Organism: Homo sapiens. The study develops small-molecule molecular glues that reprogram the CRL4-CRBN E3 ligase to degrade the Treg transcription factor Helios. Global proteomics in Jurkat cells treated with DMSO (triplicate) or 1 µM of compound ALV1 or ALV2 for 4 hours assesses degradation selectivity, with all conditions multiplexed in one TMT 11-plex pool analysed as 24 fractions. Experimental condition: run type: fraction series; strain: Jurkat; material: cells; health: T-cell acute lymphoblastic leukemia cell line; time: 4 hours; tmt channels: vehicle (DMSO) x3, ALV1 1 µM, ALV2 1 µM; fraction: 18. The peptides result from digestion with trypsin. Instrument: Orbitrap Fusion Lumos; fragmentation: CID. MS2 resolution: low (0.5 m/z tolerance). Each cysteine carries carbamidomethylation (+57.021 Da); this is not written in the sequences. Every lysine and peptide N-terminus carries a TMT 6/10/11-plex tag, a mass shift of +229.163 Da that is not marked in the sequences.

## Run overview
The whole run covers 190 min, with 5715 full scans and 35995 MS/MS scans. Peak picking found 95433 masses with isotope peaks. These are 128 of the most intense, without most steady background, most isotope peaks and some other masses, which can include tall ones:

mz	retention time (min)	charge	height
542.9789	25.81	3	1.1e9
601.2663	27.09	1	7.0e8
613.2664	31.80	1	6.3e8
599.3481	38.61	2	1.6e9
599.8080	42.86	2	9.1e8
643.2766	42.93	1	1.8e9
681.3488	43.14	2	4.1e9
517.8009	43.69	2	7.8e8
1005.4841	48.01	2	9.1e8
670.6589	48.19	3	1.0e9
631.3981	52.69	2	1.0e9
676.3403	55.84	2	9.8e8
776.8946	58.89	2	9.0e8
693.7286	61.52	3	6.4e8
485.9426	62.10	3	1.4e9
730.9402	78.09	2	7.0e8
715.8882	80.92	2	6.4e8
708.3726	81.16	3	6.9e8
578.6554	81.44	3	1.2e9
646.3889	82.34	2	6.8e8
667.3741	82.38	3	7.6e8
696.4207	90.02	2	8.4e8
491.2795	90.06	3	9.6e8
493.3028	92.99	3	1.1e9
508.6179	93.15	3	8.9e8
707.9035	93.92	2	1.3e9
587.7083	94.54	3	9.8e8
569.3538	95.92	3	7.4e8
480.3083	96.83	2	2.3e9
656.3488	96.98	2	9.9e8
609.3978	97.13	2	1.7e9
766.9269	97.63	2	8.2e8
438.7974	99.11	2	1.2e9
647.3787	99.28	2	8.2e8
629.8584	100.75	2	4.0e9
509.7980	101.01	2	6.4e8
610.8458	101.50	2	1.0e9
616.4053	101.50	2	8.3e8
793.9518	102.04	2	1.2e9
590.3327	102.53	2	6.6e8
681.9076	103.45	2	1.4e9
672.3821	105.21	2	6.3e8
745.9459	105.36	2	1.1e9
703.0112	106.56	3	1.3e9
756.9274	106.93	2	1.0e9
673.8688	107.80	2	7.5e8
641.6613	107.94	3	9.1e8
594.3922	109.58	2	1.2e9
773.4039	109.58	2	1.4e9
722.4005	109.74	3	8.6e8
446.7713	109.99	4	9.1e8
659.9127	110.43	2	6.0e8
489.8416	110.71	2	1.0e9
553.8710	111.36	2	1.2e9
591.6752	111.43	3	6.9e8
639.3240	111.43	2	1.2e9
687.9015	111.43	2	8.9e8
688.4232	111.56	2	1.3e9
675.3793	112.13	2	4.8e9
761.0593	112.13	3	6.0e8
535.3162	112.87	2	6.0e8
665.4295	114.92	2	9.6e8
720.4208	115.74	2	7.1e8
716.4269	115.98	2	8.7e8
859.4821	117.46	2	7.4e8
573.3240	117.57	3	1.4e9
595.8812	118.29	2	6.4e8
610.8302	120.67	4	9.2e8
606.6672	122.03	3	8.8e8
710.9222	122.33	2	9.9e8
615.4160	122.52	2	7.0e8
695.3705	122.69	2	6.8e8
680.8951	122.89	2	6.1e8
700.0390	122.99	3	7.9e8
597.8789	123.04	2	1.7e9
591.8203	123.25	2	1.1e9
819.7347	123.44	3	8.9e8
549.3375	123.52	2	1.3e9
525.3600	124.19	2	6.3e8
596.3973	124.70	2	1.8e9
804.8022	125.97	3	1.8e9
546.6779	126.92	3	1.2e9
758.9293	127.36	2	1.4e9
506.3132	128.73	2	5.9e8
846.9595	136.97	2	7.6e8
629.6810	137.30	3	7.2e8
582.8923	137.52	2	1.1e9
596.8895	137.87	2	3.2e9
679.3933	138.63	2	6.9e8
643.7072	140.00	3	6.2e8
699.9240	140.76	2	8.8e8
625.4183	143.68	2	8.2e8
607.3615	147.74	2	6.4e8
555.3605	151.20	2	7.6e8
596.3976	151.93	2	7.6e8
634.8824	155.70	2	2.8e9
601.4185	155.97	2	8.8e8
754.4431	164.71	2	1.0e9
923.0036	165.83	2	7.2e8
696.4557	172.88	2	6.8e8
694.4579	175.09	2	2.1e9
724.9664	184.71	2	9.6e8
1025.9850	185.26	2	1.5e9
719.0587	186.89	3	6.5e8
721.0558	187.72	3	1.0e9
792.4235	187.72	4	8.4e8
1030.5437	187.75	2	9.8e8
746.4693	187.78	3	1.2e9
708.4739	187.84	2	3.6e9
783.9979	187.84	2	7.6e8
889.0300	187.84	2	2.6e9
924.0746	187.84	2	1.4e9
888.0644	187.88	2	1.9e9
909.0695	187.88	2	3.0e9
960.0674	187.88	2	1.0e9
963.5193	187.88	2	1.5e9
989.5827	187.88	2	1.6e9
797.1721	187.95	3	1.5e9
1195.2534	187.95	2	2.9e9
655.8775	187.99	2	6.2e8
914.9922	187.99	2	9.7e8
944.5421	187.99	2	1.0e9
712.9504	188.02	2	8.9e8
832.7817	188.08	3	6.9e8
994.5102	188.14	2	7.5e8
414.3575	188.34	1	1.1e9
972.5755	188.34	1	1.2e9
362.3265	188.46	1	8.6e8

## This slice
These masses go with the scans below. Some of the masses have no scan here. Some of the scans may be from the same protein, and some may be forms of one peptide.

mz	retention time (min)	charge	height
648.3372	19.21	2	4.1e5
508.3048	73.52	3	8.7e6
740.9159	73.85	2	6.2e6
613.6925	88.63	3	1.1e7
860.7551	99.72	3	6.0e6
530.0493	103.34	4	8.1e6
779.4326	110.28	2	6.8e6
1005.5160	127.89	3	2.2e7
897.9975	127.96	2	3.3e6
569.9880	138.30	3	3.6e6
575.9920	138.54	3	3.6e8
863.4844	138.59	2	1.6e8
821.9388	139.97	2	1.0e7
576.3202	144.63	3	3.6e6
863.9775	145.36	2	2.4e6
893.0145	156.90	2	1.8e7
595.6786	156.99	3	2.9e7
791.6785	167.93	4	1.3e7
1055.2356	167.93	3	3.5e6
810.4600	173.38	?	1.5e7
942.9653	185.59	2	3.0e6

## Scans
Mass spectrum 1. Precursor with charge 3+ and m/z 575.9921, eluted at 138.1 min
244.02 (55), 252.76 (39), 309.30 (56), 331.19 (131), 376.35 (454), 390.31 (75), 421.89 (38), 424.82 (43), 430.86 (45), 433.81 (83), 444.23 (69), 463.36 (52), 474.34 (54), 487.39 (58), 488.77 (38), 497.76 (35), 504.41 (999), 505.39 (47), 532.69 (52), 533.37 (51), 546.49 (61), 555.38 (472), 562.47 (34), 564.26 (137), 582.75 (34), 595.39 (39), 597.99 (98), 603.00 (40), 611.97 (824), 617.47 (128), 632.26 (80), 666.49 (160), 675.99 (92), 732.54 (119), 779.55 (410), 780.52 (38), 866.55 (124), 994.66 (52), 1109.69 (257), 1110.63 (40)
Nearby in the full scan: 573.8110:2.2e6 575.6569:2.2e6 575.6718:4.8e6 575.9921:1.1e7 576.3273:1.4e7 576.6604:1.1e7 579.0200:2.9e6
Proposed sequence: SFMALSQDIQK (99%)
Source protein: Caprin-1 (CAPRIN1, Q14444)
What each peak is: 252.76 (y2++), 309.30 (y3++), 376.35 (y1), 390.31 (b5++), 421.89 (y5-H2O++), 424.82 (b6-H2O++), 430.86 (y5++), 433.81 (b6++), 474.34 (y6++), 487.39 (y2-NH3), 497.76 (b7++), 504.41 (y2), 505.39 (y2 isotope), 546.49 (b8-H2O++), 555.38 (b8++), 595.39 (b3), 603.00 (b9-H2O++), 611.97 (b9++), 617.47 (y3), 666.49 (b4), 675.99 (b10++), 732.54 (y4), 779.55 (b5), 780.52 (b5 isotope), 866.55 (b6), 994.66 (b7), 1109.69 (b8), 1110.63 (b8 isotope)

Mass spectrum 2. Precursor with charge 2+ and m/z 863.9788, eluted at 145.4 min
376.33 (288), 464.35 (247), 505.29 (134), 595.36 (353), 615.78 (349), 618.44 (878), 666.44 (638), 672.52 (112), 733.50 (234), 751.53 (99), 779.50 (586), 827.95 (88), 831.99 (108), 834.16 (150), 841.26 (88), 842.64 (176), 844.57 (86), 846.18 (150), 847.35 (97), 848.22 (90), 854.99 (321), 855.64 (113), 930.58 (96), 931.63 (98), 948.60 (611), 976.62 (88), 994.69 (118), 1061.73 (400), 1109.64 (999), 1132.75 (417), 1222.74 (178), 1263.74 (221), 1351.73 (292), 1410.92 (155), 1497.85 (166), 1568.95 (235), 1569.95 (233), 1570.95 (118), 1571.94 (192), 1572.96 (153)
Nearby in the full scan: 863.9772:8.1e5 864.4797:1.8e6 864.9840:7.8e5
Against scan 1, the neutral mass is about 0.99 Da heavier. Shared peaks include scan 1's b3, b4, b5, b7, b8 and y1.
Proposed sequence: SFMALSQDIQ(+0.98)K (99%)
Source protein: Caprin-1 (CAPRIN1, Q14444)
What each peak is: 376.33 (y1), 464.35 (b2), 505.29 (y2), 595.36 (b3), 618.44 (y3), 666.44 (b4), 733.50 (y4), 751.53 (a5), 779.50 (b5), 844.57 (y5-NH3), 854.99 (p-H2O++), 930.58 (y6-H2O), 931.63 (y6-NH3), 948.60 (y6), 976.62 (b7-H2O), 994.69 (b7), 1061.73 (y7), 1109.64 (b8), 1132.75 (y8), 1222.74 (b9), 1263.74 (y9), 1351.73 (b10), 1410.92 (y10)

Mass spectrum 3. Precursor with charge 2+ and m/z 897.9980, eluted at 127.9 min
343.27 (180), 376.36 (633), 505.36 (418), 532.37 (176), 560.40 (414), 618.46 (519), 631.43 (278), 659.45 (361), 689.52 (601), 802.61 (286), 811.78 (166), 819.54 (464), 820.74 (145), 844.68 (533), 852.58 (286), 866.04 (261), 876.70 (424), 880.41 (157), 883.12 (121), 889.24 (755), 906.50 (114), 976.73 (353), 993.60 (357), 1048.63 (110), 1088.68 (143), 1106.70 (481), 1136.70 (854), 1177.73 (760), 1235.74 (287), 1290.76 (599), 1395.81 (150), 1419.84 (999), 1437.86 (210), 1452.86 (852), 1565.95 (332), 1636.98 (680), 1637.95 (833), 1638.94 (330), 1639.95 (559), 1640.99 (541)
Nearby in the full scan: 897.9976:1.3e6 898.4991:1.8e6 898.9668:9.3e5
Proposed sequence: LGCVCSSLALEK (99%)
Source protein: MAX gene-associated protein (MGA, Q8IWI9)
What each peak is: 343.27 (b1), 376.36 (y1), 505.36 (y2), 532.37 (a3), 560.40 (b3), 618.46 (y3), 631.43 (a4), 659.45 (b4), 689.52 (y4), 802.61 (y5), 819.54 (b5), 889.24 (p-H2O++), 906.50 (b6), 976.73 (y7), 993.60 (b7), 1088.68 (b8-H2O), 1106.70 (b8), 1136.70 (y8), 1177.73 (b9), 1235.74 (y9), 1290.76 (b10), 1395.81 (y10), 1419.84 (b11), 1452.86 (y11)

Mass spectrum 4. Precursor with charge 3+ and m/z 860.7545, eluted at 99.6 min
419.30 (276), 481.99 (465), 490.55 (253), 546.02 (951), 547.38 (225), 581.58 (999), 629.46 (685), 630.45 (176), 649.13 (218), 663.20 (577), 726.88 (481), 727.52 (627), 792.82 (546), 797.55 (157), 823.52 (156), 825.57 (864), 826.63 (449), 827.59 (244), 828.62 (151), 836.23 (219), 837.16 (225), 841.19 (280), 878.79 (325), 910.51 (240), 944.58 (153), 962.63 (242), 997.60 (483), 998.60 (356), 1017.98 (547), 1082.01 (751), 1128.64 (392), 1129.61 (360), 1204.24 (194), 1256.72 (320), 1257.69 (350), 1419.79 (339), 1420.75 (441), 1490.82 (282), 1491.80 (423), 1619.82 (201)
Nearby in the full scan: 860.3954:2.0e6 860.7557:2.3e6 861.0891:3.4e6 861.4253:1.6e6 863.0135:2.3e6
Proposed sequence: AEAQPVHQAYQMSSFEQPFR (99%)
Source protein: Zinc finger protein 148 (ZNF148, Q9UQR1)
What each peak is: 419.30 (y3), 481.99 (b7++), 546.02 (b8++), 547.38 (y4), 581.58 (b9++), 629.46 (b4), 630.45 (b4 isotope), 663.20 (b10++), 726.88 (b11++), 792.82 (b12++), 797.55 (a6), 823.52 (y6), 825.57 (b6), 826.63 (b6 isotope), 836.23 (b13++), 878.79 (y14++), 910.51 (y7), 962.63 (b7), 997.60 (y8), 998.60 (y8 isotope), 1017.98 (b16++), 1128.64 (y9), 1256.72 (y10), 1419.79 (y11), 1490.82 (y12)

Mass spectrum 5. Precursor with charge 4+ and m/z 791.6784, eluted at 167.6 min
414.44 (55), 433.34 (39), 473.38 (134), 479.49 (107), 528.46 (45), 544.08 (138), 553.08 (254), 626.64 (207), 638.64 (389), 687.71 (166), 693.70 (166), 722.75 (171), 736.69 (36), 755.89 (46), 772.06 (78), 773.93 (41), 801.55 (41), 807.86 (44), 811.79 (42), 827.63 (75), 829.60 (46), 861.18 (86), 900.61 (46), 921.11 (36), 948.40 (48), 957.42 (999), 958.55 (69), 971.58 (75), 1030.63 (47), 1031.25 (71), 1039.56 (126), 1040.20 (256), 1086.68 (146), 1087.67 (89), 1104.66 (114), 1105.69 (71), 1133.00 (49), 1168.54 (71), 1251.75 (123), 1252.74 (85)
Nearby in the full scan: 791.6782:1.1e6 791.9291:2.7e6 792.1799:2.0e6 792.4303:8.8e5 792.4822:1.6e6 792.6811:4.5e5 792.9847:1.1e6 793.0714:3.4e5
Proposed sequence: NLASGEVGFFPSDAVKPCPCVPK (99%)
Source protein: Guanine nucleotide exchange factor VAV3 (VAV3, Q9UKW4)
What each peak is: 473.38 (y2), 479.49 (b8++), 528.46 (b3), 544.08 (y7++), 553.08 (b9++), 626.64 (b10++), 638.64 (y13+++), 687.71 (y14+++), 722.75 (y8++), 772.06 (y9++), 801.55 (b6), 829.60 (y5), 861.18 (b15++), 900.61 (b7), 957.42 (y13++), 971.58 (y6-H2O), 1039.56 (b16++), 1086.68 (y7 or b9-H2O), 1104.66 (b9), 1105.69 (b9 isotope), 1251.75 (b10), 1252.74 (b10 isotope)

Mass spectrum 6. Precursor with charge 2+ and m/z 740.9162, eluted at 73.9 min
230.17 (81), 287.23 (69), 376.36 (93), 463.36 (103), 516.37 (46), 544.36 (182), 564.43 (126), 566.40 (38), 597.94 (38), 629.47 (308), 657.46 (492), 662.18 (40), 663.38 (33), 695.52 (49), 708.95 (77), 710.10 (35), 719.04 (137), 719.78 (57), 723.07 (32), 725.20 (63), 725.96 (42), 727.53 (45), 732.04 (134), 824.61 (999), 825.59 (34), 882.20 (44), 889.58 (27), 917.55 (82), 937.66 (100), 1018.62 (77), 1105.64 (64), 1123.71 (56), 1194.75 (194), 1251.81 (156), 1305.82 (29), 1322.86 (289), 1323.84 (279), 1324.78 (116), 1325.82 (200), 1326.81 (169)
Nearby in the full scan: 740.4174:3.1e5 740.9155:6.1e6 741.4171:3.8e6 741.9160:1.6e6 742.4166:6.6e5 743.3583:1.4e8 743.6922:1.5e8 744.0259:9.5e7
Proposed sequence: GPCLPYTSK (99%)
Source protein: Dymeclin (DYM, Q7RTS9)
What each peak is: 287.23 (b1), 376.36 (y1), 463.36 (y2), 516.37 (a3), 544.36 (b3), 564.43 (y3), 597.94 (y8++), 629.47 (a4), 657.46 (b4), 727.53 (y4), 732.04 (p-H2O++), 824.61 (y5), 825.59 (y5 isotope), 889.58 (a6), 917.55 (b6), 937.66 (y6), 1018.62 (b7), 1105.64 (b8), 1194.75 (y8)

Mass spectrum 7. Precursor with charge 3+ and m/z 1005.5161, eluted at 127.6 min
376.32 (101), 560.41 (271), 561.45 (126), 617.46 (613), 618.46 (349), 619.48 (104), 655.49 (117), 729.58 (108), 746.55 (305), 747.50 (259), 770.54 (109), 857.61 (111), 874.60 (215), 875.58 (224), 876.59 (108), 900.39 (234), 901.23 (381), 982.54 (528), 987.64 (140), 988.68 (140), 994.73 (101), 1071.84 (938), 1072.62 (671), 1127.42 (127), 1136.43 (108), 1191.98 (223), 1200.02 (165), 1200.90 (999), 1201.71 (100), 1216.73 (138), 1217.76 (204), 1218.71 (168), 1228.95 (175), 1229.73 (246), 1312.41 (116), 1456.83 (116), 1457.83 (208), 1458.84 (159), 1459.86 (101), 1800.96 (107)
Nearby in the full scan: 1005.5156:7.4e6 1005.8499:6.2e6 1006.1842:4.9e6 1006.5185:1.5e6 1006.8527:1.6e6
Proposed sequence: QALLDSEGNADIDQVDNLQEGPSK (99%)
Source protein: Zinc finger protein 148 (ZNF148, Q9UQR1)
What each peak is: 376.32 (y1), 560.41 (y3), 561.45 (y3 isotope), 617.46 (y4), 655.49 (b4), 746.55 (y5), 770.54 (b5), 857.61 (b6), 874.60 (y6), 900.39 (b15++), 987.64 (y7), 1200.02 (b20++), 1216.73 (y9), 1456.83 (b12)

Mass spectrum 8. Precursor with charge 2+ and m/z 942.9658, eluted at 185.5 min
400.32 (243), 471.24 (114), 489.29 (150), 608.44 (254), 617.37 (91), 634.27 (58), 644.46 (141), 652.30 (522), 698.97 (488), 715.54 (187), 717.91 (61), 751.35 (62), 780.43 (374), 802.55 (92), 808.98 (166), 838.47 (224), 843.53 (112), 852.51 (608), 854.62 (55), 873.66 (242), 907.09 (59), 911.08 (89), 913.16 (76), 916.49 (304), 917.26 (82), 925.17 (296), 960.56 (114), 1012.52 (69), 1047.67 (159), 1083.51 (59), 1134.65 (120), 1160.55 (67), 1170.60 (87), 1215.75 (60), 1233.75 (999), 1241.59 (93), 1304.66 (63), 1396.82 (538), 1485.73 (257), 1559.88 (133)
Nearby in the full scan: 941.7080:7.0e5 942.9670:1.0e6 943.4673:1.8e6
Proposed sequence: GIPFASASSSVYYGSY (99%)
Source protein: NF-kappa-B-activating protein (NKAP, Q8N5F7)
What each peak is: 400.32 (b2), 471.24 (y4-H2O), 489.29 (y4), 634.27 (y5-H2O), 644.46 (b4), 652.30 (y5), 715.54 (b5), 751.35 (y6), 802.55 (b6), 838.47 (y7), 873.66 (b7), 960.56 (b8), 1012.52 (y9), 1047.67 (b9), 1083.51 (y10), 1134.65 (b10), 1170.60 (y11), 1215.75 (b11-H2O), 1233.75 (b11), 1241.59 (y12), 1396.82 (b12), 1485.73 (y14), 1559.88 (b13)

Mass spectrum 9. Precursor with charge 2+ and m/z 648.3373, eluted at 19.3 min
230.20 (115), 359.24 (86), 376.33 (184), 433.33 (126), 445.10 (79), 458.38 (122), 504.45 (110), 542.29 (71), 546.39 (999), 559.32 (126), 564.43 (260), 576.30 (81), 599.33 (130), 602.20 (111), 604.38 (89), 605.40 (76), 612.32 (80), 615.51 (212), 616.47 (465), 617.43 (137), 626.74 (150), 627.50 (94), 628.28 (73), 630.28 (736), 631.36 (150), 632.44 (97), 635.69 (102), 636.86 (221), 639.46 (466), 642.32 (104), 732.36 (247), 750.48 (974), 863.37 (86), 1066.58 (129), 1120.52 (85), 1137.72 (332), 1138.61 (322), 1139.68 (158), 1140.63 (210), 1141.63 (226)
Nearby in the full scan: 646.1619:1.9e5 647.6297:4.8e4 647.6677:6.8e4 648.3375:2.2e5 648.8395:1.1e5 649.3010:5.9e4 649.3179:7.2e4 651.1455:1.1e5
Proposed sequence: GSGDGEMGK (98%)
Source protein: GDP-mannose 4,6 dehydratase (GMDS, O60547)
What each peak is: 359.24 (y1-NH3), 376.33 (y1), 433.33 (y2), 546.39 (b4 or y3-H2O), 564.43 (y3), 639.46 (p-H2O++), 732.36 (b6), 750.48 (y5), 863.37 (b7)

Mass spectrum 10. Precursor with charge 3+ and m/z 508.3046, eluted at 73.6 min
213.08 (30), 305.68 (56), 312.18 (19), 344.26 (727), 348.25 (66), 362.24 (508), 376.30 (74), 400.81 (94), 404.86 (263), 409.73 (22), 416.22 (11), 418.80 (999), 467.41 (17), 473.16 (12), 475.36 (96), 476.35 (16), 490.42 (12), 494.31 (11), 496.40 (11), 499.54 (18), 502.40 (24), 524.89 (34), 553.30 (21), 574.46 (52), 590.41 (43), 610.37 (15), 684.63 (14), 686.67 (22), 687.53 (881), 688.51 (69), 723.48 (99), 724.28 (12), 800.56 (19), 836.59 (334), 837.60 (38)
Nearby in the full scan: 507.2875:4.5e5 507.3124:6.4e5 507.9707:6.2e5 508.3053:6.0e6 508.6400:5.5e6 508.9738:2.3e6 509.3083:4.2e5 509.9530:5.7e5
Proposed sequence: ADHGLIPDVK (99%)
Source protein: Bifunctional peptidase and arginyl-hydroxylase JMJD5 (KDM8, Q8N371)
What each peak is: 305.68 (b4++), 344.26 (y4++), 362.24 (b5++), 376.30 (y1), 400.81 (y5++), 409.73 (b6-H2O++), 418.80 (b6++), 475.36 (y2), 476.35 (y2 isotope), 502.40 (p-H2O+++), 524.89 (b8++), 553.30 (b3), 574.46 (b9++), 590.41 (y3), 610.37 (b4), 687.53 (y4), 688.51 (y4 isotope), 723.48 (b5), 800.56 (y5), 836.59 (b6), 837.60 (b6 isotope)

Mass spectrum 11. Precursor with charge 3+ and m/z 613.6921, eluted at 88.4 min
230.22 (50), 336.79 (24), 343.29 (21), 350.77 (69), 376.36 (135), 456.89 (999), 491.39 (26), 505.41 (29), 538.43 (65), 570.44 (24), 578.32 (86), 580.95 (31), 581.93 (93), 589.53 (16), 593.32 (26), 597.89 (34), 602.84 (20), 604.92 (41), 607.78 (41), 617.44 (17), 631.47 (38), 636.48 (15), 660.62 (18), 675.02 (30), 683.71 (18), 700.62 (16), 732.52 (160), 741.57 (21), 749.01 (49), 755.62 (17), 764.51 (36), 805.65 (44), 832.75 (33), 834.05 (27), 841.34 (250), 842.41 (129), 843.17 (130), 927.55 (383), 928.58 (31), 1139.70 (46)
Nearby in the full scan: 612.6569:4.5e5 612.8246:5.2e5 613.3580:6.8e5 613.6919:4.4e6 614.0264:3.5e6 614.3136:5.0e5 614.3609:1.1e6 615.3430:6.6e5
Proposed sequence: LKPDYWSDK (99%)
Source protein: MAX gene-associated protein (MGA, Q8IWI9)
What each peak is: 343.29 (b1), 350.77 (b2++), 376.36 (y1), 456.89 (b4++), 491.39 (y2), 538.43 (b5++), 570.44 (y7++), 578.32 (y3), 607.78 (p-H2O+++), 631.47 (b6++), 675.02 (b7++), 700.62 (b2), 732.52 (b8++), 749.01 (y8++), 764.51 (y4), 927.55 (y5), 928.58 (y5 isotope), 1139.70 (y7)

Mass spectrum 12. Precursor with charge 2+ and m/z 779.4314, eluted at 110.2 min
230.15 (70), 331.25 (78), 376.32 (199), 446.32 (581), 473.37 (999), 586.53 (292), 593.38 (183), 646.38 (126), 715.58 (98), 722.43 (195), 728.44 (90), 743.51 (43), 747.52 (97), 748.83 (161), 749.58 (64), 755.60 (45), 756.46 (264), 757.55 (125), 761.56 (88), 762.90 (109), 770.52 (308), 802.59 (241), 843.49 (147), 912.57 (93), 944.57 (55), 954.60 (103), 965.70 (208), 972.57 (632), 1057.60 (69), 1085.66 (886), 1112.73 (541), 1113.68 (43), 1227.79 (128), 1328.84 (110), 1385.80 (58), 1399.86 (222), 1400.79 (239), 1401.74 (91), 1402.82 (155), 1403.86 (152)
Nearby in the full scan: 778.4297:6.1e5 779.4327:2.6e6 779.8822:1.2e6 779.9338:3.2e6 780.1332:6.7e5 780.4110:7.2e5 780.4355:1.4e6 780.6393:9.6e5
Proposed sequence: TDFYSELPK (99%)
Source protein: N6-Methyl-AMP deaminase (MAPDA, Q6DHV7)
What each peak is: 331.25 (b1), 376.32 (y1), 446.32 (b2), 473.37 (y2), 586.53 (y3), 593.38 (b3), 715.58 (y4), 728.44 (a4), 756.46 (b4), 757.55 (b4 isotope), 770.52 (p-H2O++), 802.59 (y5), 843.49 (b5), 944.57 (a6), 954.60 (b6-H2O), 965.70 (y6), 972.57 (b6), 1057.60 (a7), 1085.66 (b7), 1112.73 (y7), 1113.68 (y7 isotope), 1227.79 (y8)

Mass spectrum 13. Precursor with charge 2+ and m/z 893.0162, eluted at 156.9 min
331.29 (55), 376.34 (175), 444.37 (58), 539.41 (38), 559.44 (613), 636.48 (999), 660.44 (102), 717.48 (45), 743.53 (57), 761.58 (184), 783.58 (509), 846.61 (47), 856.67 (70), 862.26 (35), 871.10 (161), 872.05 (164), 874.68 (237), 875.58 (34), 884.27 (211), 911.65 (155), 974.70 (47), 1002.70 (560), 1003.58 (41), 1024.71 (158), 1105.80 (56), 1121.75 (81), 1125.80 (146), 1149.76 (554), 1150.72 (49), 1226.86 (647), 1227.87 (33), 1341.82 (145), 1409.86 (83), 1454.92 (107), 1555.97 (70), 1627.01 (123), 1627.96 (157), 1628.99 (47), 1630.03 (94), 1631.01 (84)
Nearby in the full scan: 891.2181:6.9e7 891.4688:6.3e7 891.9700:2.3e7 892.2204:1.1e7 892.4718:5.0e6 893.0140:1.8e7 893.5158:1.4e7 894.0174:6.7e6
Proposed sequence: TLDTTLQFPYK (99%)
Source protein: Guanine nucleotide exchange factor VAV3 (VAV3, Q9UKW4)
What each peak is: 331.29 (b1), 376.34 (y1), 444.37 (b2), 539.41 (y2), 559.44 (b3), 636.48 (y3), 660.44 (b4), 743.53 (b5-H2O), 761.58 (b5), 783.58 (y4), 846.61 (a6), 856.67 (b6-H2O), 874.68 (b6), 875.58 (b6 isotope), 884.27 (p-H2O++), 911.65 (y5), 974.70 (a7), 1002.70 (b7), 1003.58 (b7 isotope), 1024.71 (y6), 1121.75 (a8), 1125.80 (y7), 1149.76 (b8), 1150.72 (b8 isotope), 1226.86 (y8), 1227.87 (y8 isotope), 1341.82 (y9), 1409.86 (b10), 1454.92 (y10)

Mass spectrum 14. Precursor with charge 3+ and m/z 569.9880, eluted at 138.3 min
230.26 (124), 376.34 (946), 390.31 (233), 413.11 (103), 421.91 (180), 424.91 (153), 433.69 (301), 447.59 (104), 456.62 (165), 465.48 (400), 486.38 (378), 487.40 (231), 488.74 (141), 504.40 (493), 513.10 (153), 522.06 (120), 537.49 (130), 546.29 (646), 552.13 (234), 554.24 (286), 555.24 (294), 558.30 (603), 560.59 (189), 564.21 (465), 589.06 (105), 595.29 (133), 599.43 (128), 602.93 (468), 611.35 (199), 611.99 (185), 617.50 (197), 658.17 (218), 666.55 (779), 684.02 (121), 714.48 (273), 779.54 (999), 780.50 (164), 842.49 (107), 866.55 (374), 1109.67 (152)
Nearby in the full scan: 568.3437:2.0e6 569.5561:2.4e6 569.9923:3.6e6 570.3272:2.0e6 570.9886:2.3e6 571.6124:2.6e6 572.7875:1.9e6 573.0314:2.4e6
Relative to scan 1, the neutral mass is about 18.01 Da lighter. Shared peaks include scan 1's b4, b5, b5++, b6, b6++, y1, y2 and y3. Shifted by that mass, divided by the ion's charge: that scan's b8++ to 546.29, b9++ to 602.93, y4 to 714.48, y5++ to 421.91, y6++ to 465.48.
Proposed sequence: SFMALSQD(-18.01)IQK (85%)
Source protein: Caprin-1 (CAPRIN1, Q14444)
What each peak is: 376.34 (y1), 390.31 (b5++), 421.91 (y5++), 424.91 (b6-H2O++), 433.69 (b6++), 465.48 (y6++), 486.38 (y2-H2O), 488.74 (b7-H2O++), 504.40 (y2), 513.10 (y7-H2O++), 522.06 (y7++), 537.49 (b8-H2O++), 546.29 (b8++), 564.21 (p-H2O+++), 595.29 (b3), 599.43 (y3-H2O), 602.93 (b9++), 617.50 (y3), 658.17 (b10-H2O++), 666.55 (b4), 714.48 (y4), 779.54 (b5), 780.50 (b5 isotope), 842.49 (y5), 866.55 (b6)

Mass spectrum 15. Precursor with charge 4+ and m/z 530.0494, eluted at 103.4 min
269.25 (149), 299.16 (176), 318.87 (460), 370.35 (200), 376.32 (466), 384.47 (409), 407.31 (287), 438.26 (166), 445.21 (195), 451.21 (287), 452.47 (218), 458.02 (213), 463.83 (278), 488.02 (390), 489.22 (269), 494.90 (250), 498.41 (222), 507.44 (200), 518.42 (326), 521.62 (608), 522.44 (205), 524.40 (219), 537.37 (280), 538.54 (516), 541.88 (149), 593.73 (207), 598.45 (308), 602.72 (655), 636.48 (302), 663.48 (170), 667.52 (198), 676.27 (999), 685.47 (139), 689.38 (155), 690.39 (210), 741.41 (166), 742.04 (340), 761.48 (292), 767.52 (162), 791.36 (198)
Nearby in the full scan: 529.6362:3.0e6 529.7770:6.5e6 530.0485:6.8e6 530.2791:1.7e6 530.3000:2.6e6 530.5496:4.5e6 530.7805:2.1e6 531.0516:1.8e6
Proposed sequence: HAVVMFQTAVGHSFK (99%)
Source protein: Lysosome-associated membrane glycoprotein 3 (LAMP3, Q9UQV4)
What each peak is: 269.25 (b3++), 318.87 (b4++), 376.32 (y1), 384.47 (b5++), 438.26 (b2), 451.21 (y10+++), 452.47 (y6++), 458.02 (b6++), 488.02 (y7++), 494.90 (y11+++), 521.62 (b7++), 537.37 (b3), 538.54 (y8++), 602.72 (y9++), 636.48 (b4), 676.27 (y10++), 741.41 (y11++), 767.52 (b5), 791.36 (y12++)

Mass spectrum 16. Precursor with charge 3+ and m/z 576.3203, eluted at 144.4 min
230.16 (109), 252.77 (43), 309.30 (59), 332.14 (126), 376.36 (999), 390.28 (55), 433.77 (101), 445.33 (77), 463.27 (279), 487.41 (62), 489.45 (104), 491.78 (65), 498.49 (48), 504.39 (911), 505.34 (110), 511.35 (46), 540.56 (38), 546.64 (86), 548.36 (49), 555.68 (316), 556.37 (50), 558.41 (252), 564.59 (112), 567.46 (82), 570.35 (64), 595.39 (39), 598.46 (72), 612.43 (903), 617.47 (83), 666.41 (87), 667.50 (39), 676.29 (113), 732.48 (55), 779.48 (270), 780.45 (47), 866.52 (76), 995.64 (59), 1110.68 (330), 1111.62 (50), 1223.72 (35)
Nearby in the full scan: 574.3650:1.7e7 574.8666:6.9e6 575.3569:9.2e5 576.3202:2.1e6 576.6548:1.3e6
The same neutral mass as scan 2, in a different charge state. A modification may sit on another residue here, which would move the fragments between the two sites. The peaks in common include that scan's b3, b4, b5 and y1.
Proposed sequence: SFMALSQ(+0.98)DIQK (99%)
Source protein: Caprin-1 (CAPRIN1, Q14444)
What each peak is: 252.77 (y2++), 309.30 (y3++), 376.36 (y1), 390.28 (b5++), 433.77 (b6++), 487.41 (y2-NH3), 489.45 (b7-H2O++), 498.49 (b7++), 504.39 (y2), 505.34 (y2 isotope), 555.68 (b8++), 570.35 (p-H2O+++), 595.39 (b3), 612.43 (b9++), 617.47 (y3), 666.41 (b4), 676.29 (b10++), 732.48 (y4), 779.48 (b5), 780.45 (b5 isotope), 866.52 (b6), 995.64 (b7), 1110.68 (b8), 1111.62 (b8 isotope), 1223.72 (b9)

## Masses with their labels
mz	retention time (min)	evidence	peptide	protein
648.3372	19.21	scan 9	GSGDGEMGK	GMDS
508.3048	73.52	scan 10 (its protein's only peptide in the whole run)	ADHGLIPDVK	KDM8 (rests on one peptide)
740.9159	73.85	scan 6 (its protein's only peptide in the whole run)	GPCLPYTSK	DYM (rests on one peptide)
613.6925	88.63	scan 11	LKPDYWSDK	MGA
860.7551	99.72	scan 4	AEAQPVHQAYQMSSFEQPFR	ZNF148
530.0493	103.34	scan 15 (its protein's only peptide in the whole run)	HAVVMFQTAVGHSFK	LAMP3 (rests on one peptide)
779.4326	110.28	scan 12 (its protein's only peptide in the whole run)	TDFYSELPK	MAPDA (rests on one peptide)
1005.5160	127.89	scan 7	QALLDSEGNADIDQVDNLQEGPSK	ZNF148
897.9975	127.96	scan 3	LGCVCSSLALEK	MGA
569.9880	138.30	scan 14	SFMALSQD(-18.01)IQK	CAPRIN1
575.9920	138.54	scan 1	SFMALSQDIQK	CAPRIN1
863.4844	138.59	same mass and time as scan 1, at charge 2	SFMALSQDIQK	CAPRIN1
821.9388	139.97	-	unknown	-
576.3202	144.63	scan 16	SFMALSQ(+0.98)DIQK	CAPRIN1
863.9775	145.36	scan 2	SFMALSQDIQ(+0.98)K	CAPRIN1
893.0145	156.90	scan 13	TLDTTLQFPYK	VAV3
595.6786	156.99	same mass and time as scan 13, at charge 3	TLDTTLQFPYK	VAV3
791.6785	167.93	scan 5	NLASGEVGFFPSDAVKPCPCVPK	VAV3
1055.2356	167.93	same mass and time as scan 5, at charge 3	NLASGEVGFFPSDAVKPCPCVPK	VAV3
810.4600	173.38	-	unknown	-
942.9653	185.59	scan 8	GIPFASASSSVYYGSY	NKAP

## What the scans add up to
- Scans 3 and 11: 2 peptides of MAX gene-associated protein (MGA, Q8IWI9). These scans cover residues 1054-1065 and 2405-2413 of its 3065 residues.
- Scans 4 and 7: 2 peptides of Zinc finger protein 148 (ZNF148, Q9UQR1). These scans cover residues 433-456 and 715-734 of its 794 residues.
- Scans 5 and 13: 2 peptides of Guanine nucleotide exchange factor VAV3 (VAV3, Q9UKW4). These scans cover residues 641-663 and 757-767 of its 847 residues.